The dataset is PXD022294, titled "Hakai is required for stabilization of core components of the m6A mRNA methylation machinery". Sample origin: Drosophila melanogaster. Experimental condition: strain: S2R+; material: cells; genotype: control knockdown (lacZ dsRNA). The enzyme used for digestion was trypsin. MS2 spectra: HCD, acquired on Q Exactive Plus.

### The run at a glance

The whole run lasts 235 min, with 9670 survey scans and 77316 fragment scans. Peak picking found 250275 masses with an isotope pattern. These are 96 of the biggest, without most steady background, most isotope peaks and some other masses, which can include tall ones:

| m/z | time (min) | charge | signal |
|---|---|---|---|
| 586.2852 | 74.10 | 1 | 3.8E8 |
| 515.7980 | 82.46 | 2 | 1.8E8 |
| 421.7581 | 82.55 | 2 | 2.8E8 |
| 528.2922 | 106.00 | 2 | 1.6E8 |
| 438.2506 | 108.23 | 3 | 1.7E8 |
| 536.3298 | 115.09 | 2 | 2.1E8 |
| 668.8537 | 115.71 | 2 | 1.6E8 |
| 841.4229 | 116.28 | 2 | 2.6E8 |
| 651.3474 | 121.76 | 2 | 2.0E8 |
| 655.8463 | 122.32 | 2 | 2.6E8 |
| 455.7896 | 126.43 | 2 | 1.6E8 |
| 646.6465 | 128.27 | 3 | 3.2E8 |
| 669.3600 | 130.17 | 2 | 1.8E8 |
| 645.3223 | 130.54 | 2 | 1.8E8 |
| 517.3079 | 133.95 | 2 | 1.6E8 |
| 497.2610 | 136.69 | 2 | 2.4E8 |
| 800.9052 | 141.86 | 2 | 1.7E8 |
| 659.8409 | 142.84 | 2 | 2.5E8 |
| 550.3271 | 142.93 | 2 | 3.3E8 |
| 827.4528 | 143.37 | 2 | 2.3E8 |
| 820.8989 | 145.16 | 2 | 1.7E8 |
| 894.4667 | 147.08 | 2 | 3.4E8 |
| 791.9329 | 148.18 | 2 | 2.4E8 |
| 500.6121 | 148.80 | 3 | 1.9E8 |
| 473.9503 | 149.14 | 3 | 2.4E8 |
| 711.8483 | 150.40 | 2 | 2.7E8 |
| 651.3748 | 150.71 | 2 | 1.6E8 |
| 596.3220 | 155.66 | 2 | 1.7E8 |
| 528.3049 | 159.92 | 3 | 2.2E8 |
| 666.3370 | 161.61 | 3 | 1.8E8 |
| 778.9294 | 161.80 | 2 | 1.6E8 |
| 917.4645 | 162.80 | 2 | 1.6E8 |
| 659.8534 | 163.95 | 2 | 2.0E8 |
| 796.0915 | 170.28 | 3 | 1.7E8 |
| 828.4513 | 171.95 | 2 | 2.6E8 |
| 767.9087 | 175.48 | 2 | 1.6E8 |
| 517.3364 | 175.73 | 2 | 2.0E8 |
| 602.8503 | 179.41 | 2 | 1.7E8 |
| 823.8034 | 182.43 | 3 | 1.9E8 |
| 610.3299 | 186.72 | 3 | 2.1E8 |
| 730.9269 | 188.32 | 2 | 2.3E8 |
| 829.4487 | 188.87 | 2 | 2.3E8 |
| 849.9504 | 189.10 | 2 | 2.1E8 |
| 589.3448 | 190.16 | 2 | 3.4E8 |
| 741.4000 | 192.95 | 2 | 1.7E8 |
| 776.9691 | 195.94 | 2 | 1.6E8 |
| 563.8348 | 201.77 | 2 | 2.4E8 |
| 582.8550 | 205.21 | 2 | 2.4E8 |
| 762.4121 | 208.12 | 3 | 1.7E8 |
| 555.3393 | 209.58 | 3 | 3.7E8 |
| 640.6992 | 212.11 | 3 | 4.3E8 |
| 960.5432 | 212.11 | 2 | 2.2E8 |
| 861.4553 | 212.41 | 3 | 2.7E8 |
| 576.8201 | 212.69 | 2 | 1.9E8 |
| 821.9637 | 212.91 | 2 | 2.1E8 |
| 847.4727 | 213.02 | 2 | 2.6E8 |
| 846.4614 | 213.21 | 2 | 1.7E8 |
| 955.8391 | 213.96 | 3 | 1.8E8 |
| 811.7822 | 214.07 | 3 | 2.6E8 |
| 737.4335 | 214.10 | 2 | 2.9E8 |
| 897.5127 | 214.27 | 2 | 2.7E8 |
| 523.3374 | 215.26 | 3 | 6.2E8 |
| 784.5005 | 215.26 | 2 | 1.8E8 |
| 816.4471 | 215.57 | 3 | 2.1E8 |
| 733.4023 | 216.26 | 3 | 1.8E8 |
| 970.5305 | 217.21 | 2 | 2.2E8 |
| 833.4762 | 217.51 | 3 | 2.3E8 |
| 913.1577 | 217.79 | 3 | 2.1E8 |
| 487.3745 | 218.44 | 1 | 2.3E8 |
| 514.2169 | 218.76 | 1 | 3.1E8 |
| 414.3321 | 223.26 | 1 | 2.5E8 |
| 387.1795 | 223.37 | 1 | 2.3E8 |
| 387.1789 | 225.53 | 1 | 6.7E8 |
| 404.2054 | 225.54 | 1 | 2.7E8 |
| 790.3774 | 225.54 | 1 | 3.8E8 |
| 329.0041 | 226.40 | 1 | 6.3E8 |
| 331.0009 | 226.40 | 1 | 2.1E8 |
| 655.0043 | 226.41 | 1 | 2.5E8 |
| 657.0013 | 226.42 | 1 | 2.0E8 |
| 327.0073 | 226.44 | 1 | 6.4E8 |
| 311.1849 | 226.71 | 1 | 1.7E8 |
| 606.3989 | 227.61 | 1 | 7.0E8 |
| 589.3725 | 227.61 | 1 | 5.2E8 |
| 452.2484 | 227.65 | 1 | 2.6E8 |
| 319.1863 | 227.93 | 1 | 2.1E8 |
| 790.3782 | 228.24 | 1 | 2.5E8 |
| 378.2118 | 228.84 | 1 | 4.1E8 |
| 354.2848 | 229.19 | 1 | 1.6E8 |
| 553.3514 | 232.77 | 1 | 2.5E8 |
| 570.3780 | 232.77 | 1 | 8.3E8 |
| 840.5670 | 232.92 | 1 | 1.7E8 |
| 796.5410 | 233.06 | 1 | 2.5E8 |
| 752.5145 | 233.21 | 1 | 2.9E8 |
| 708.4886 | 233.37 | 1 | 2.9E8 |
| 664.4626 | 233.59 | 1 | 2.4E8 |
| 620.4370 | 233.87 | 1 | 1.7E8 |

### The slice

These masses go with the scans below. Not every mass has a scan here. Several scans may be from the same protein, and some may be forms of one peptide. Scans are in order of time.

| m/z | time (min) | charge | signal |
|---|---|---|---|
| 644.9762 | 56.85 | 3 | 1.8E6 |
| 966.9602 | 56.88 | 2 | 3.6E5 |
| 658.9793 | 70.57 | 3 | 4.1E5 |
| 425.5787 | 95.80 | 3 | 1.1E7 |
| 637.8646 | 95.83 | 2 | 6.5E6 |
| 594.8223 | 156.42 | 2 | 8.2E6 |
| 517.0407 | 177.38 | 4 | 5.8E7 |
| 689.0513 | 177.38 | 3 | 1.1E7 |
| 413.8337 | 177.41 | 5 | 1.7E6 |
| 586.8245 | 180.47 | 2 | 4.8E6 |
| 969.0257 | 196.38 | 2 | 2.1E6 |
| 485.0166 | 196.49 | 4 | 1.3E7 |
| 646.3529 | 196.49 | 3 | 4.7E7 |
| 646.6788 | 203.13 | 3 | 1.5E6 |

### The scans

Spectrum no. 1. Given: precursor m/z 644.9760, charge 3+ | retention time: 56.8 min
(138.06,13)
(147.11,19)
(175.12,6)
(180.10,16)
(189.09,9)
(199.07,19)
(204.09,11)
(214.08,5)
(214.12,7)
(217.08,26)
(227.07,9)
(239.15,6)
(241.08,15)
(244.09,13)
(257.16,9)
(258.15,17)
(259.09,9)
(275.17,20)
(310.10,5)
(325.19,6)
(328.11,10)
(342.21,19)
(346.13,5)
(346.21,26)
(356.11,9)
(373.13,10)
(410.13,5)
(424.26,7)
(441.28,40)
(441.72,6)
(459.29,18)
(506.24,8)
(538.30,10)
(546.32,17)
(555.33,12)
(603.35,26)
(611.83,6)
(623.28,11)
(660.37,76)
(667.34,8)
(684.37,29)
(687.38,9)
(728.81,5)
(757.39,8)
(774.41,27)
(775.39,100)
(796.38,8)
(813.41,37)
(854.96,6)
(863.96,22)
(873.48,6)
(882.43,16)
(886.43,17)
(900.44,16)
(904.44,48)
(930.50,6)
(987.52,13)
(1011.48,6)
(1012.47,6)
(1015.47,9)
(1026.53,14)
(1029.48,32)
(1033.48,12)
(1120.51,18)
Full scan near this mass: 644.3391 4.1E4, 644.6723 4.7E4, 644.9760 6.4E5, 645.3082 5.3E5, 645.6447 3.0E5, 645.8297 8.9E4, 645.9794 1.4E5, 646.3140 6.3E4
Plausible peptides:
1. KNVVNEESEEDGGSLAQK (99%)
Protein: Kinesin heavy chain (Khc, P17210)
Peak labels:
m/z 147.11: y(1) +K
m/z 275.17: y(2) +Q
m/z 346.21: y(3) +A
m/z 459.29: y(4) +L
m/z 546.32: y(5) +S
m/z 603.35: y(6) +G
m/z 660.37: y(7) +G
m/z 775.39: y(8) +D
m/z 904.44: y(9) +E
m/z 1033.48: y(10) +E
m/z 1120.51: y(11) +S
m/z 342.21: b(3) +KNV
m/z 441.28: b(4) +V
m/z 555.33: b(5) +N
m/z 684.37: b(6) +E
m/z 813.41: b(7) +E
m/z 900.44: b(8) +S
m/z 1029.48: b(9) +E
m/z 257.16: y(2)-H2O
m/z 258.15: y(2)-NH3
m/z 757.39: y(8)-H2O
m/z 886.43: y(9)-H2O
m/z 1015.47: y(10)-H2O
m/z 325.19: b(3)-NH3
m/z 424.26: b(4)-NH3
m/z 538.30: b(5)-NH3
m/z 667.34: b(6)-NH3
m/z 796.38: b(7)-NH3
m/z 882.43: b(8)-H2O
m/z 441.72: b(8)-H2O^2+
m/z 1011.48: b(9)-H2O
m/z 506.24: b(9)-H2O^2+
m/z 728.81: b(14)-H2O^2+
m/z 189.09: internal ES-CO
m/z 199.07: internal ES-H2O
m/z 214.12: internal NV
m/z 217.08: internal ES
m/z 241.08: internal EE-H2O
m/z 244.09: internal NE
m/z 259.09: internal EE
m/z 328.11: internal EES-H2O
m/z 346.13: internal EES
m/z 373.13: internal NEE
Probably mixed in: SGSAGGVSGVEVQR, 2+, precursor 645.33. Ions: y(1) 175.12, y(6) 687.38, y(7) 774.41, y(8) 873.48, y(9) 930.50, y(10) 987.52

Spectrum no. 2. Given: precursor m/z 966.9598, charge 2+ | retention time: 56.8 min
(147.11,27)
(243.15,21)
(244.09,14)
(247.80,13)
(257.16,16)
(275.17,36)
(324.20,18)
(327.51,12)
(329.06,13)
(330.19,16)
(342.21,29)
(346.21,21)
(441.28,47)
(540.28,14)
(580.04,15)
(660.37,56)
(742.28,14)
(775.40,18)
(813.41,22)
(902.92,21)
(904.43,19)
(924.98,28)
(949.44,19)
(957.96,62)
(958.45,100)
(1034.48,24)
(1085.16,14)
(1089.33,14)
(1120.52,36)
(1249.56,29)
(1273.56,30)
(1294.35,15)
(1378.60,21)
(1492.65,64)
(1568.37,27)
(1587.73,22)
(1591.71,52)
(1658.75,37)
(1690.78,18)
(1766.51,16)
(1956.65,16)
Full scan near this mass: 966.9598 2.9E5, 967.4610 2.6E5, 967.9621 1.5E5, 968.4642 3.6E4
The same neutral mass as scan 1, in a different charge state and at about the same time. Shared peaks include that scan's b(7), y(1), y(2), y(3), y(7), y(8), y(9) and y(11).
Plausible peptides:
1. KNVVNEESEEDGGSLAQK (99%)
Protein: Kinesin heavy chain (Khc, P17210)
Peak labels:
m/z 147.11: y(1) +K
m/z 275.17: y(2) +Q
m/z 346.21: y(3) +A
m/z 660.37: y(7)
m/z 775.40: y(8) +D
m/z 904.43: y(9) +E
m/z 1120.52: y(11) +SE
m/z 1249.56: y(12) +E
m/z 1378.60: y(13) +E
m/z 1492.65: y(14) +N
m/z 1591.71: y(15) +V
m/z 1690.78: y(16) +V
m/z 902.92: y(17)^2+ +N
m/z 243.15: b(2) +KN
m/z 342.21: b(3) +V
m/z 441.28: b(4) +V
m/z 813.41: b(7) +NEE
m/z 1273.56: b(11)
m/z 1587.73: b(15)
m/z 1658.75: b(16) +A
m/z 257.16: y(2)-H2O
m/z 324.20: b(3)-H2O
m/z 957.96: precursor-H2O^2+
m/z 958.45: precursor-NH3^2+
m/z 244.09: internal NE

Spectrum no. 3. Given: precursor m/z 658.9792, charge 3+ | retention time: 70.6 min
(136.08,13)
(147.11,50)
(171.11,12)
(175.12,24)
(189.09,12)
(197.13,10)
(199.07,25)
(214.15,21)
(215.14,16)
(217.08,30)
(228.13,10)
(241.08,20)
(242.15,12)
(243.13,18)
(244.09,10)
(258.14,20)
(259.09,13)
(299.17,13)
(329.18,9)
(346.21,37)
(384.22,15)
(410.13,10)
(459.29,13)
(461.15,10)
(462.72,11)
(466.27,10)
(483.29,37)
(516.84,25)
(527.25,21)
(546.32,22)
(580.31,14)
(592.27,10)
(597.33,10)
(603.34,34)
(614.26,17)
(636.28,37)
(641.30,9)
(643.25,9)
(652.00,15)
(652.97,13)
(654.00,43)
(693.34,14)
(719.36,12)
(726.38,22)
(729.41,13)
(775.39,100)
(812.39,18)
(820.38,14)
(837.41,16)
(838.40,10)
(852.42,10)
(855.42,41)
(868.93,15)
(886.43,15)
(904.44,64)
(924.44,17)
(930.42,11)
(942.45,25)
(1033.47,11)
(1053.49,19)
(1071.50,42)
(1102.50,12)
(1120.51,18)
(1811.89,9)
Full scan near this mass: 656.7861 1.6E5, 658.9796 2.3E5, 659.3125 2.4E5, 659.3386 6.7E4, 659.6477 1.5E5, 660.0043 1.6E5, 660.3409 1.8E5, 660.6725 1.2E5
Relative to scan 1, this peptide measures about 42.01 Da heavier. Shared peaks include that scan's y(3), y(4), y(5), y(6), y(8), y(9), y(10) and y(11). Moved by the same mass: that scan's b(3) to 384.22, b(4) to 483.29, b(5) to 597.33, b(6) to 726.38, b(7) to 855.42.
Plausible peptides:
1. (ac)-KNVVNEESEEDGGSLAQK (90%)
Protein: Kinesin heavy chain (Khc, P17210)
Peak labels:
m/z 147.11: y(1) +K
m/z 346.21: y(3) +AQ
m/z 459.29: y(4) +L
m/z 546.32: y(5) +S
m/z 603.34: y(6) +G
m/z 775.39: y(8) +DG
m/z 904.44: y(9) +E
m/z 1033.47: y(10) +E
m/z 1120.51: y(11) +S
m/z 171.11: b(1) +(ac)-K
m/z 384.22: b(3) +NV
m/z 483.29: b(4) +V
m/z 242.15: b(4)^2+
m/z 597.33: b(5) +N
m/z 299.17: b(5)^2+
m/z 726.38: b(6) +E
m/z 855.42: b(7) +E
m/z 942.45: b(8) +S
m/z 1071.50: b(9) +E
m/z 258.14: y(2)-NH3
m/z 329.18: y(3)-NH3
m/z 886.43: y(9)-H2O
m/z 1102.50: y(11)-H2O
m/z 466.27: b(4)-NH3
m/z 580.31: b(5)-NH3
m/z 837.41: b(7)-H2O
m/z 838.40: b(7)-NH3
m/z 924.44: b(8)-H2O
m/z 462.72: b(8)-H2O^2+
m/z 1053.49: b(9)-H2O
m/z 527.25: b(9)-H2O^2+
m/z 652.97: precursor-H2O^3+
m/z 189.09: internal ES-CO
m/z 199.07: internal ES-H2O
m/z 217.08: internal ES
m/z 241.08: internal EE-H2O
m/z 244.09: internal NE
m/z 259.09: internal EE
m/z 461.15: internal SEED

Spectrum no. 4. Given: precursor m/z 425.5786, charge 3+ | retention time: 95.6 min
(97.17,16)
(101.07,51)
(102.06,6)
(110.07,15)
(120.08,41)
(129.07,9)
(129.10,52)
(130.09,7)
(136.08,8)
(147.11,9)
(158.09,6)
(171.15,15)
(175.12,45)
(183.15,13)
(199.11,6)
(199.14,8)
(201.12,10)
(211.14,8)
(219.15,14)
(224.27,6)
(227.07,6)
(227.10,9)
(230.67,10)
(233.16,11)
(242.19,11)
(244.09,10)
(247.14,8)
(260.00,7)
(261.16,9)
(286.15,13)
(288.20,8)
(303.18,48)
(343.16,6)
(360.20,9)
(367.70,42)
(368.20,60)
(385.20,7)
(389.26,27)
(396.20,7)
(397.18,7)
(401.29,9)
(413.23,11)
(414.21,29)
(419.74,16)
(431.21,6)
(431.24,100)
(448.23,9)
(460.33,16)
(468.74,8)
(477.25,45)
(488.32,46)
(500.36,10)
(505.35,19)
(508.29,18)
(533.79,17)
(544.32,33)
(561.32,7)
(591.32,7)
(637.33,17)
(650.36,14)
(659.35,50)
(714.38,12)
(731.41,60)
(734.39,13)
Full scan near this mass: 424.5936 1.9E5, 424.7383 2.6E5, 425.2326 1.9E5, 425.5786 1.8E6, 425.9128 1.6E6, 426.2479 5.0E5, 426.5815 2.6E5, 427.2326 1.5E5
Plausible peptides:
1. KLFVQDLQQR (99%)
Protein: Kinesin heavy chain (Khc, P17210)
Peak labels:
m/z 175.12: y(1) +R
m/z 303.18: y(2) +Q
m/z 431.24: y(3) +Q
m/z 544.32: y(4) +L
m/z 659.35: y(5) +D
m/z 242.19: b(2) +KL
m/z 389.26: b(3) +F
m/z 488.32: b(4) +V
m/z 731.41: b(6) +QD
m/z 158.09: y(1)-NH3
m/z 286.15: y(2)-NH3
m/z 413.23: y(3)-H2O
m/z 414.21: y(3)-NH3
m/z 385.20: y(6)-H2O^2+
m/z 714.38: b(6)-NH3
m/z 460.33: a(4)
m/z 219.15: internal FV-CO
m/z 233.16: internal LF-CO
m/z 244.09: internal QD
m/z 247.14: internal FV
m/z 261.16: internal LF
m/z 343.16: internal VQD
m/z 101.07: imm(Q)
m/z 120.08: imm(F)

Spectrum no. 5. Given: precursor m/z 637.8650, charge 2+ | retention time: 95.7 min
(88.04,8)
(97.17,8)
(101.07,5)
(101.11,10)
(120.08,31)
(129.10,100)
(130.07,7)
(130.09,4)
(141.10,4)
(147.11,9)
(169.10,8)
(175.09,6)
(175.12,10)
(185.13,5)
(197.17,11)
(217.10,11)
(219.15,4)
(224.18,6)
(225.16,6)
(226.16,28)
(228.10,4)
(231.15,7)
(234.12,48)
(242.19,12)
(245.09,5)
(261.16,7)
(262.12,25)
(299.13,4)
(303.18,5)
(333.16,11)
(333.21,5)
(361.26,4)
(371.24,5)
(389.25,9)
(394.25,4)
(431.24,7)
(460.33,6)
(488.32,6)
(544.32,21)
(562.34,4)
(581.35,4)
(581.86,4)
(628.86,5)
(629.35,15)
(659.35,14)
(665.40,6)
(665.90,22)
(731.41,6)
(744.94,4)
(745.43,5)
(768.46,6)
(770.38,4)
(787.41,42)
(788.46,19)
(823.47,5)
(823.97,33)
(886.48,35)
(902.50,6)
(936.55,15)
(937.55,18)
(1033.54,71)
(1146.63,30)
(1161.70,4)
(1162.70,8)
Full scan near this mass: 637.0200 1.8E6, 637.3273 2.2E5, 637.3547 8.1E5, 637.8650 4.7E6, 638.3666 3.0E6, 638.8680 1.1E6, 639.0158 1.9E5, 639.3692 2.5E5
Same neutral mass as scan 4, in a different charge state and at about the same time. Shared peaks include scan 4's b(3), b(4), b(6), y(1), y(2), y(3), y(4) and y(5).
Plausible peptides:
1. KLFVQDLQQR (99%)
Protein: Kinesin heavy chain (Khc, P17210)
Peak labels:
m/z 175.12: y(1) +R
m/z 303.18: y(2) +Q
m/z 431.24: y(3) +Q
m/z 544.32: y(4) +L
m/z 659.35: y(5) +D
m/z 787.41: y(6) +Q
m/z 886.48: y(7) +V
m/z 1033.54: y(8) +F
m/z 1146.63: y(9) +L
m/z 242.19: b(2) +KL
m/z 389.25: b(3) +F
m/z 488.32: b(4) +V
m/z 731.41: b(6) +QD
m/z 770.38: y(6)-NH3
m/z 224.18: b(2)-H2O
m/z 225.16: b(2)-NH3
m/z 371.24: b(3)-H2O
m/z 101.11: a(1)
m/z 361.26: a(3)
m/z 460.33: a(4)
m/z 628.86: precursor-H2O^2+
m/z 629.35: precursor-NH3^2+
m/z 261.16: internal LF
m/z 88.04: imm(D)
m/z 101.07: imm(Q)
m/z 120.08: imm(F)
Probably mixed in: NFASSAPAPKPAPAPAVSVK, 3+, precursor 636.35. Ions: y(1) 147.11, b(2) 262.12, b(3) 333.16, y(3) 333.21, y(8) 768.46, y(10) 936.55, y(12) 1161.70

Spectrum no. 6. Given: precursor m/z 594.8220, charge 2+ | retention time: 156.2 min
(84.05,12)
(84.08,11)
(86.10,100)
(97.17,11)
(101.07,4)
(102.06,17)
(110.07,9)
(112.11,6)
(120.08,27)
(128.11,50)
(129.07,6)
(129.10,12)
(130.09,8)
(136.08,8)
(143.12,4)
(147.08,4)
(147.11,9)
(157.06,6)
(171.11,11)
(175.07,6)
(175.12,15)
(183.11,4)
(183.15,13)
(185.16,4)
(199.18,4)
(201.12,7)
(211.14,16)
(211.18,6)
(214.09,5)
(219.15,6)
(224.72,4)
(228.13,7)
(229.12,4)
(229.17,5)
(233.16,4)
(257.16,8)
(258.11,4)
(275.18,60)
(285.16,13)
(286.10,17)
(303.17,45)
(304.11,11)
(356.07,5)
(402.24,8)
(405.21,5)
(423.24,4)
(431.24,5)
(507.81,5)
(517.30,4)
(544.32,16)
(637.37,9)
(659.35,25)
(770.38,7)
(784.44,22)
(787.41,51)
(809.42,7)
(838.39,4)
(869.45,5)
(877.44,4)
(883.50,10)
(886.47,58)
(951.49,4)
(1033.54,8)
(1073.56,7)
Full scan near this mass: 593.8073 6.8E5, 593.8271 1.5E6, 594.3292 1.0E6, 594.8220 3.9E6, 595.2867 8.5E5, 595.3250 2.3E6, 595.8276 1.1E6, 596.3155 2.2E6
Relative to scan 4, this peptide measures about 86.08 Da lighter. The peaks in common include scan 4's y(1), y(3), y(4) and y(5). Shifted by that mass: scan 4's b(3) to 303.17 (b(2) here), b(4) to 402.24 (b(3) here).
Plausible peptides:
1. (ac)-LFVQDLQQR (80%)
Protein: Kinesin heavy chain (Khc, P17210), if the peptide is right
Peak labels:
m/z 175.12: y(1) +R
m/z 431.24: y(3) +QQ
m/z 544.32: y(4) +L
m/z 659.35: y(5) +D
m/z 787.41: y(6) +Q
m/z 1033.54: y(8) +FV
m/z 303.17: b(2) +(ac)-LF
m/z 402.24: b(3) +V
m/z 886.47: b(7)
m/z 770.38: y(6)-NH3
m/z 285.16: b(2)-H2O
m/z 869.45: b(7)-NH3
m/z 128.11: a(1)
m/z 275.18: a(2)
m/z 201.12: internal DL-CO
m/z 228.13: internal VQ
m/z 229.12: internal DL
m/z 84.05: imm(Q-NH3)
m/z 86.10: imm(L/I)
m/z 101.07: imm(Q)
m/z 120.08: imm(F)

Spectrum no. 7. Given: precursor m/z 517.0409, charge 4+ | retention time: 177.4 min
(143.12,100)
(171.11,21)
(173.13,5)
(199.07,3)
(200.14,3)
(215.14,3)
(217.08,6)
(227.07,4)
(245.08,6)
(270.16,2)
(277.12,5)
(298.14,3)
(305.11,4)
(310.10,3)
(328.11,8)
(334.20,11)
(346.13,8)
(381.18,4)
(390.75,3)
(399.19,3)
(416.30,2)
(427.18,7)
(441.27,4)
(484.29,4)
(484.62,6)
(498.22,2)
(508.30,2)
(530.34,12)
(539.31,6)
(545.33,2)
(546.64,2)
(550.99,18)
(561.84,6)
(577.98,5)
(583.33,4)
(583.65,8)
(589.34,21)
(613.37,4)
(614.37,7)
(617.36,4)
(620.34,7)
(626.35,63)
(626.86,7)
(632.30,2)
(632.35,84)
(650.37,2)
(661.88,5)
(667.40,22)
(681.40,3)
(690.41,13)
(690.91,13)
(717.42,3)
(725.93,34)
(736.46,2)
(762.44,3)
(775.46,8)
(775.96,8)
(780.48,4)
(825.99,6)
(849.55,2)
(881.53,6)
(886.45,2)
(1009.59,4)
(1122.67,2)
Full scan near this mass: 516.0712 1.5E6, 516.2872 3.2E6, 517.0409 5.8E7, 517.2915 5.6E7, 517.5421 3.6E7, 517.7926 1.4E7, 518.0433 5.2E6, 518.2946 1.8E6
Plausible peptides:
1. GLEDTVAKELQTLHNLRK (99%)
Protein: Kinesin heavy chain (Khc, P17210)
Peak labels:
m/z 416.30: y(3) +LRK
m/z 530.34: y(4) +N
m/z 667.40: y(5) +H
m/z 334.20: y(5)^2+
m/z 780.48: y(6) +L
m/z 390.75: y(6)^2+
m/z 881.53: y(7) +T
m/z 441.27: y(7)^2+
m/z 1009.59: y(8) +Q
m/z 1122.67: y(9) +L
m/z 561.84: y(9)^2+
m/z 690.41: y(11)^2+ +KE
m/z 725.93: y(12)^2+ +A
m/z 484.29: y(12)^3+
m/z 775.46: y(13)^2+ +V
m/z 825.99: y(14)^2+ +T
m/z 550.99: y(14)^3+
m/z 589.34: y(15)^3+ +D
m/z 632.35: y(16)^3+ +E
m/z 171.11: b(2) +GL
m/z 200.14: y(3)-NH3^2+
m/z 650.37: y(5)-NH3
m/z 617.36: y(10)-H2O^2+
m/z 681.40: y(11)-H2O^2+
m/z 717.42: y(12)-NH3^2+
m/z 498.22: b(5)-H2O
m/z 143.12: a(2)
m/z 199.07: internal DT-H2O
m/z 215.14: internal TL
m/z 217.08: internal DT
m/z 227.07: internal ED-H2O
m/z 245.08: internal ED
m/z 328.11: internal EDT-H2O
m/z 346.13: internal EDT
m/z 484.62: y(12)^3+ M+1
m/z 690.91: y(11)^2+ M+1
m/z 775.96: y(13)^2+ M+1

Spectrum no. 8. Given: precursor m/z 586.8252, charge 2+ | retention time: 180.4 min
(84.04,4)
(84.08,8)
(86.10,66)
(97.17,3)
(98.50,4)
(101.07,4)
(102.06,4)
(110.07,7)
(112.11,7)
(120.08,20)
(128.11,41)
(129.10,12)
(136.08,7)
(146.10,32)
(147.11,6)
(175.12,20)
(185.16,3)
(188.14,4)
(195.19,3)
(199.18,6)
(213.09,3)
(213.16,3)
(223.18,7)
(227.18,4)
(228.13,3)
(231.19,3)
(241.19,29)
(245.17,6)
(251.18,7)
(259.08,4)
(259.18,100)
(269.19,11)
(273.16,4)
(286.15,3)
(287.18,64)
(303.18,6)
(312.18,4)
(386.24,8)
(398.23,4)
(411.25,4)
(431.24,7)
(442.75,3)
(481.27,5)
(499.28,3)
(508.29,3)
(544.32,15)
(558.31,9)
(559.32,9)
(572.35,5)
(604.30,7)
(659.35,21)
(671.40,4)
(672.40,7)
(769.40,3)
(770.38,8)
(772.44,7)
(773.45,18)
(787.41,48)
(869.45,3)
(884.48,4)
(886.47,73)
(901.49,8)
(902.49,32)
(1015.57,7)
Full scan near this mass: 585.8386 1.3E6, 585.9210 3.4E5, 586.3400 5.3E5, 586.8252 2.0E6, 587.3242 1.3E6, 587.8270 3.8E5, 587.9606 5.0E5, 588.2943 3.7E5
Against scan 4, the neutral mass is about 102.08 Da lighter. Shared peaks include scan 4's y(1), y(2), y(3), y(4) and y(5). Shifted by that mass: that scan's b(3) to 287.18 (b(2) here), b(4) to 386.24 (b(3) here).
Plausible peptides:
1. (+26)-LFVQDLQQR (80%)
Protein: Kinesin heavy chain (Khc, P17210), if the peptide is right
Peak labels:
m/z 175.12: y(1) +R
m/z 303.18: y(2) +Q
m/z 431.24: y(3) +Q
m/z 544.32: y(4) +L
m/z 659.35: y(5) +D
m/z 787.41: y(6) +Q
m/z 886.47: y(7) +V
m/z 287.18: b(2) +(+26)-LF
m/z 386.24: b(3) +V
m/z 286.15: y(2)-NH3
m/z 769.40: y(6)-H2O
m/z 770.38: y(6)-NH3
m/z 869.45: y(7)-NH3
m/z 112.11: a(1)
m/z 259.18: a(2)
m/z 228.13: internal VQ
m/z 84.04: imm(Q-NH3)
m/z 86.10: imm(L/I)
m/z 101.07: imm(Q)
m/z 120.08: imm(F)

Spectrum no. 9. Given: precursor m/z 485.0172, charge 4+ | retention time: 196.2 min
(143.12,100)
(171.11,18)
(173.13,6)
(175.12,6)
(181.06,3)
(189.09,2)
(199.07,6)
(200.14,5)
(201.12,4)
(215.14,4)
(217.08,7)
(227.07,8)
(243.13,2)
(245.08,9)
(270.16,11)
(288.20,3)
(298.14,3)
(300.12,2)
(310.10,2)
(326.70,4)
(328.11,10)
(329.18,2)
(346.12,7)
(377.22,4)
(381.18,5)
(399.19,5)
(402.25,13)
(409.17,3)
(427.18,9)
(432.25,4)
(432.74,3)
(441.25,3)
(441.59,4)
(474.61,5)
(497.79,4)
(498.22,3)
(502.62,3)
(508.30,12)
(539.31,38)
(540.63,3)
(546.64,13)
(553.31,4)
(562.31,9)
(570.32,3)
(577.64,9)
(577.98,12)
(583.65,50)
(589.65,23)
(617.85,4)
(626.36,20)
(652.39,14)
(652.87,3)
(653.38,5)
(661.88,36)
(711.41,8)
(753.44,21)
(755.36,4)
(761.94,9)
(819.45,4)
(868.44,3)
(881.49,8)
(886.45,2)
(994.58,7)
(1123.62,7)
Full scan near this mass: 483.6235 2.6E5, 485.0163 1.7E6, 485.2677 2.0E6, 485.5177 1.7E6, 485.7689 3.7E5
Compared with scan 7, the neutral mass is about 128.09 Da lighter. The peaks in common include that scan's b(2). Shifted by that mass, divided by the ion's charge: scan 7's y(3) to 288.20 (y(2) here), y(4) to 402.25 (y(3) here), y(5) to 539.31 (y(4) here), y(5)^2+ to 270.16 (y(4)^2+ here), y(6) to 652.39 (y(5) here).
Plausible peptides:
1. GLEDTVAKELQTLHNLR (99%)
Protein: Kinesin heavy chain (Khc, P17210)
Peak labels:
m/z 175.12: y(1) +R
m/z 288.20: y(2) +L
m/z 402.25: y(3) +N
m/z 539.31: y(4) +H
m/z 270.16: y(4)^2+
m/z 652.39: y(5) +L
m/z 326.70: y(5)^2+
m/z 753.44: y(6) +T
m/z 377.22: y(6)^2+
m/z 881.49: y(7) +Q
m/z 441.25: y(7)^2+
m/z 994.58: y(8) +L
m/z 497.79: y(8)^2+
m/z 1123.62: y(9) +E
m/z 562.31: y(9)^2+
m/z 626.36: y(10)^2+ +K
m/z 661.88: y(11)^2+ +A
m/z 441.59: y(11)^3+
m/z 711.41: y(12)^2+ +V
m/z 474.61: y(12)^3+
m/z 761.94: y(13)^2+ +T
m/z 508.30: y(13)^3+
m/z 819.45: y(14)^2+ +D
m/z 546.64: y(14)^3+
m/z 589.65: y(15)^3+ +E
m/z 171.11: b(2) +GL
m/z 432.25: y(7)-H2O^2+
m/z 432.74: y(7)-NH3^2+
m/z 553.31: y(9)-H2O^2+
m/z 617.85: y(10)-NH3^2+
m/z 652.87: y(11)-H2O^2+
m/z 498.22: b(5)-H2O
m/z 143.12: a(2)
m/z 173.13: internal TV-CO
m/z 189.09: internal DT-CO
m/z 199.07: internal DT-H2O
m/z 200.14: internal AK
m/z 201.12: internal TV
m/z 215.14: internal TL
m/z 217.08: internal DT
m/z 227.07: internal ED-H2O
m/z 243.13: internal LE
m/z 245.08: internal ED
m/z 328.11: internal EDT-H2O
m/z 329.18: internal AKE
m/z 346.12: internal EDT
m/z 653.38: y(11)-H2O^2+ M+1

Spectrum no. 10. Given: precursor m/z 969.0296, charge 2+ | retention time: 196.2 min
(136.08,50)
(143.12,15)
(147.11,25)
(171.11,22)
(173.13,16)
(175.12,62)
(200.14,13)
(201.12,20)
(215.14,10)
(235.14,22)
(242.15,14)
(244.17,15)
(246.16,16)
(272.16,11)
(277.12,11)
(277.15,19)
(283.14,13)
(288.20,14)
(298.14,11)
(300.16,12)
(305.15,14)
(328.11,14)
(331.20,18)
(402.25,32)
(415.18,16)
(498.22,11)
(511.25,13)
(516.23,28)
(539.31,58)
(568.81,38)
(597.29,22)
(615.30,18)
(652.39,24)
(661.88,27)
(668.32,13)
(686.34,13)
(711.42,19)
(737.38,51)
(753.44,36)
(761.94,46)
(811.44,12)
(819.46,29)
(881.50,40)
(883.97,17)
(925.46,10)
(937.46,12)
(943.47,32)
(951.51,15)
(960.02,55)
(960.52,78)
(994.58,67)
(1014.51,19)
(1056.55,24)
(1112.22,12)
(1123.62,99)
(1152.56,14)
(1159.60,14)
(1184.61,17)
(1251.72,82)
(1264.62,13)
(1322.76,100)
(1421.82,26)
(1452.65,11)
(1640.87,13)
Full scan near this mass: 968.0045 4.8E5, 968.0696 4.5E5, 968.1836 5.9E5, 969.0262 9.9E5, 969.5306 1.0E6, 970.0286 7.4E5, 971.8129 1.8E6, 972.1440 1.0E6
The same neutral mass as scan 9, at another charge and at about the same time. Shared peaks include scan 9's y(6), y(7), y(8), y(9), y(11)^2+, y(12)^2+, y(13)^2+ and y(14)^2+.
Plausible peptides:
1. GLEDTVAKELQTLHNLR (99%)
Protein: Kinesin heavy chain (Khc, P17210)
Peak labels:
m/z 175.12: y(1) +R
m/z 288.20: y(2) +L
m/z 402.25: y(3) +N
m/z 539.31: y(4) +H
m/z 652.39: y(5) +L
m/z 753.44: y(6) +T
m/z 881.50: y(7) +Q
m/z 994.58: y(8) +L
m/z 1123.62: y(9) +E
m/z 1251.72: y(10) +K
m/z 1322.76: y(11) +A
m/z 661.88: y(11)^2+
m/z 1421.82: y(12) +V
m/z 711.42: y(12)^2+
m/z 761.94: y(13)^2+ +T
m/z 819.46: y(14)^2+ +D
m/z 883.97: y(15)^2+ +E
m/z 171.11: b(2) +GL
m/z 300.16: b(3) +E
m/z 415.18: b(4) +D
m/z 516.23: b(5) +T
m/z 615.30: b(6) +V
m/z 686.34: b(7) +A
m/z 943.47: b(9) +KE
m/z 1056.55: b(10) +L
m/z 1184.61: b(11) +Q
m/z 498.22: b(5)-H2O
m/z 597.29: b(6)-H2O
m/z 668.32: b(7)-H2O
m/z 925.46: b(9)-H2O
m/z 143.12: a(2)
m/z 272.16: a(3)
m/z 960.02: precursor-H2O^2+
m/z 960.52: precursor-NH3^2+
m/z 173.13: internal TV-CO
m/z 200.14: internal AK
m/z 201.12: internal TV
m/z 215.14: internal TL
m/z 242.15: internal LQ

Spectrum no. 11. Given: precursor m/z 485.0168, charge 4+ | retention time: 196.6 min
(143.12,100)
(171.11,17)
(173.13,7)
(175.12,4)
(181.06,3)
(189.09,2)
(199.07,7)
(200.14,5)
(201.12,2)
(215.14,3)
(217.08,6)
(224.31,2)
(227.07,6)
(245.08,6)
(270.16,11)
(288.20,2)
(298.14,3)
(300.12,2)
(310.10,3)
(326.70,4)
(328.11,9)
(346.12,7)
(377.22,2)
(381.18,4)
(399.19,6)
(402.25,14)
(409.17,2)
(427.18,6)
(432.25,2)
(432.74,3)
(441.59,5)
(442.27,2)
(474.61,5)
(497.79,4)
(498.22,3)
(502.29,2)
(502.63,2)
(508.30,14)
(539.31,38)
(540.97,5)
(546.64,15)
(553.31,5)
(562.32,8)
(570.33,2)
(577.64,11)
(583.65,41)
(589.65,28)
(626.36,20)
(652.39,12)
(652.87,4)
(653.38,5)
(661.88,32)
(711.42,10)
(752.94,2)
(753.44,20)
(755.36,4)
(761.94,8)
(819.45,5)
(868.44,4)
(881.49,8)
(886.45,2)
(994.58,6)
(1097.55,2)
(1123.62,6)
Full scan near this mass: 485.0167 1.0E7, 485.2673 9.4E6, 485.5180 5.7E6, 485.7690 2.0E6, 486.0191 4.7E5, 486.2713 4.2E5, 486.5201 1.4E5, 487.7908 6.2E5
Same precursor as scan 9 and at about the same time. Recurring here: that scan's y(11)^3+, y(12)^2+, y(12)^3+, y(13)^2+, y(13)^3+, y(14)^2+, y(14)^3+ and y(15)^3+.
Plausible peptides:
1. GLEDTVAKELQTLHNLR (99%)
Protein: Kinesin heavy chain (Khc, P17210)
Peak labels:
m/z 175.12: y(1) +R
m/z 288.20: y(2) +L
m/z 402.25: y(3) +N
m/z 539.31: y(4) +H
m/z 270.16: y(4)^2+
m/z 652.39: y(5) +L
m/z 326.70: y(5)^2+
m/z 753.44: y(6) +T
m/z 377.22: y(6)^2+
m/z 881.49: y(7) +Q
m/z 994.58: y(8) +L
m/z 497.79: y(8)^2+
m/z 1123.62: y(9) +E
m/z 562.32: y(9)^2+
m/z 626.36: y(10)^2+ +K
m/z 661.88: y(11)^2+ +A
m/z 441.59: y(11)^3+
m/z 711.42: y(12)^2+ +V
m/z 474.61: y(12)^3+
m/z 761.94: y(13)^2+ +T
m/z 508.30: y(13)^3+
m/z 819.45: y(14)^2+ +D
m/z 546.64: y(14)^3+
m/z 589.65: y(15)^3+ +E
m/z 171.11: b(2) +GL
m/z 432.25: y(7)-H2O^2+
m/z 432.74: y(7)-NH3^2+
m/z 553.31: y(9)-H2O^2+
m/z 652.87: y(11)-H2O^2+
m/z 752.94: y(13)-H2O^2+
m/z 498.22: b(5)-H2O
m/z 143.12: a(2)
m/z 173.13: internal TV-CO
m/z 189.09: internal DT-CO
m/z 199.07: internal DT-H2O
m/z 200.14: internal AK
m/z 201.12: internal TV
m/z 215.14: internal TL
m/z 217.08: internal DT
m/z 227.07: internal ED-H2O
m/z 245.08: internal ED
m/z 328.11: internal EDT-H2O
m/z 346.12: internal EDT
m/z 442.27: internal AKEL
m/z 653.38: y(11)-H2O^2+ M+1

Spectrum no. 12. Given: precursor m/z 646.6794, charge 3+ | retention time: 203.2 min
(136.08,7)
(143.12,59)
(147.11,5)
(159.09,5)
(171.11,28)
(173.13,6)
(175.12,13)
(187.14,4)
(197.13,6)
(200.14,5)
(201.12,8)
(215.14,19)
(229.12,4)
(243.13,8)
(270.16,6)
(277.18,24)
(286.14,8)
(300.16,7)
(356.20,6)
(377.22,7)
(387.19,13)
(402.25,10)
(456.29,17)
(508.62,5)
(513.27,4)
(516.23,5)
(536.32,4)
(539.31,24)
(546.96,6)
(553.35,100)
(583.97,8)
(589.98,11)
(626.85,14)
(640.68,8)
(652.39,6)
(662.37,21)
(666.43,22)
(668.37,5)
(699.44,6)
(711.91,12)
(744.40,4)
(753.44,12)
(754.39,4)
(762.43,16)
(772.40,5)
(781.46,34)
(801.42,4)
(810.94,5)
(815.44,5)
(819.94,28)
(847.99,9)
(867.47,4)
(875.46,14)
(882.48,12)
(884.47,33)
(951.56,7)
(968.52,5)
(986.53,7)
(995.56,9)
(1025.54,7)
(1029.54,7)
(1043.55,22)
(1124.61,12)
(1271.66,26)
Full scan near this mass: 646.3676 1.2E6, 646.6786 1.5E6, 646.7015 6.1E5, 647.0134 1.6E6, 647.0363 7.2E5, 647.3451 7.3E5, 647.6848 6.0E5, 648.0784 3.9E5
Against scan 10, this peptide measures about 0.97 Da heavier. The peaks in common include that scan's b(2), b(3), b(5), y(1), y(3), y(4), y(5) and y(6). Shifted by that mass, divided by the ion's charge: scan 10's y(7) to 882.48, y(8) to 995.56, y(9) to 1124.61, y(11)^2+ to 662.37, y(12)^2+ to 711.91.
Plausible peptides:
1. GLEDTVAKELQ(deam)TLHNLR (99%)
Protein: Kinesin heavy chain (Khc, P17210)
Peak labels:
m/z 175.12: y(1) +R
m/z 402.25: y(3) +NL
m/z 539.31: y(4) +H
m/z 270.16: y(4)^2+
m/z 652.39: y(5) +L
m/z 753.44: y(6) +T
m/z 377.22: y(6)^2+
m/z 882.48: y(7) +Q(deam)
m/z 995.56: y(8) +L
m/z 1124.61: y(9) +E
m/z 626.85: y(10)^2+ +K
m/z 662.37: y(11)^2+ +A
m/z 711.91: y(12)^2+ +V
m/z 762.43: y(13)^2+ +T
m/z 819.94: y(14)^2+ +D
m/z 546.96: y(14)^3+
m/z 884.47: y(15)^2+ +E
m/z 589.98: y(15)^3+
m/z 171.11: b(2) +GL
m/z 300.16: b(3) +E
m/z 516.23: b(5) +DT
m/z 810.94: y(14)-H2O^2+
m/z 875.46: y(15)-H2O^2+
m/z 143.12: a(2)
m/z 640.68: precursor-H2O^3+
m/z 173.13: internal TV-CO
m/z 187.14: internal TL-CO
m/z 197.13: internal TL-H2O
m/z 200.14: internal AK
m/z 201.12: internal TV
m/z 215.14: internal TL
m/z 243.13: internal LE
m/z 387.19: internal DTVA

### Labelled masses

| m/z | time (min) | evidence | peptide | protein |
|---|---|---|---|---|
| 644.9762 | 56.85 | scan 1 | KNVVNEESEEDGGSLAQK | Khc |
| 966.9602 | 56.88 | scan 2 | KNVVNEESEEDGGSLAQK | Khc |
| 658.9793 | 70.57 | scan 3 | (ac)-KNVVNEESEEDGGSLAQK | Khc |
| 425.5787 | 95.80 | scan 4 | KLFVQDLQQR | Khc |
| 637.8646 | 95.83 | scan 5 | KLFVQDLQQR | Khc |
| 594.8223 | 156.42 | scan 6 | (ac)-LFVQDLQQR (uncertain) | Khc, if the peptide is right |
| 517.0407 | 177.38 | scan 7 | GLEDTVAKELQTLHNLRK | Khc |
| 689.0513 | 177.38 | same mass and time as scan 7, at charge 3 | GLEDTVAKELQTLHNLRK | Khc |
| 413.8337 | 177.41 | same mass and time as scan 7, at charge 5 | GLEDTVAKELQTLHNLRK | Khc |
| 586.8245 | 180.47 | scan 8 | (+26)-LFVQDLQQR (uncertain) | Khc, if the peptide is right |
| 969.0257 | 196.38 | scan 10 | GLEDTVAKELQTLHNLR | Khc |
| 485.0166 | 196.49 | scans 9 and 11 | GLEDTVAKELQTLHNLR | Khc |
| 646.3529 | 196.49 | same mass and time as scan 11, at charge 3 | GLEDTVAKELQTLHNLR | Khc |
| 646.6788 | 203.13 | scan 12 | GLEDTVAKELQ(deam)TLHNLR | Khc |

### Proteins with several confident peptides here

- Scans 1, 2, 3, 4, 5, 7, 9, 10, 11 and 12: 4 peptides of Kinesin heavy chain (Khc, P17210). These scans cover residues 805-831 and 834-851 of its 975 residues. Scans 6 and 8 may belong here too.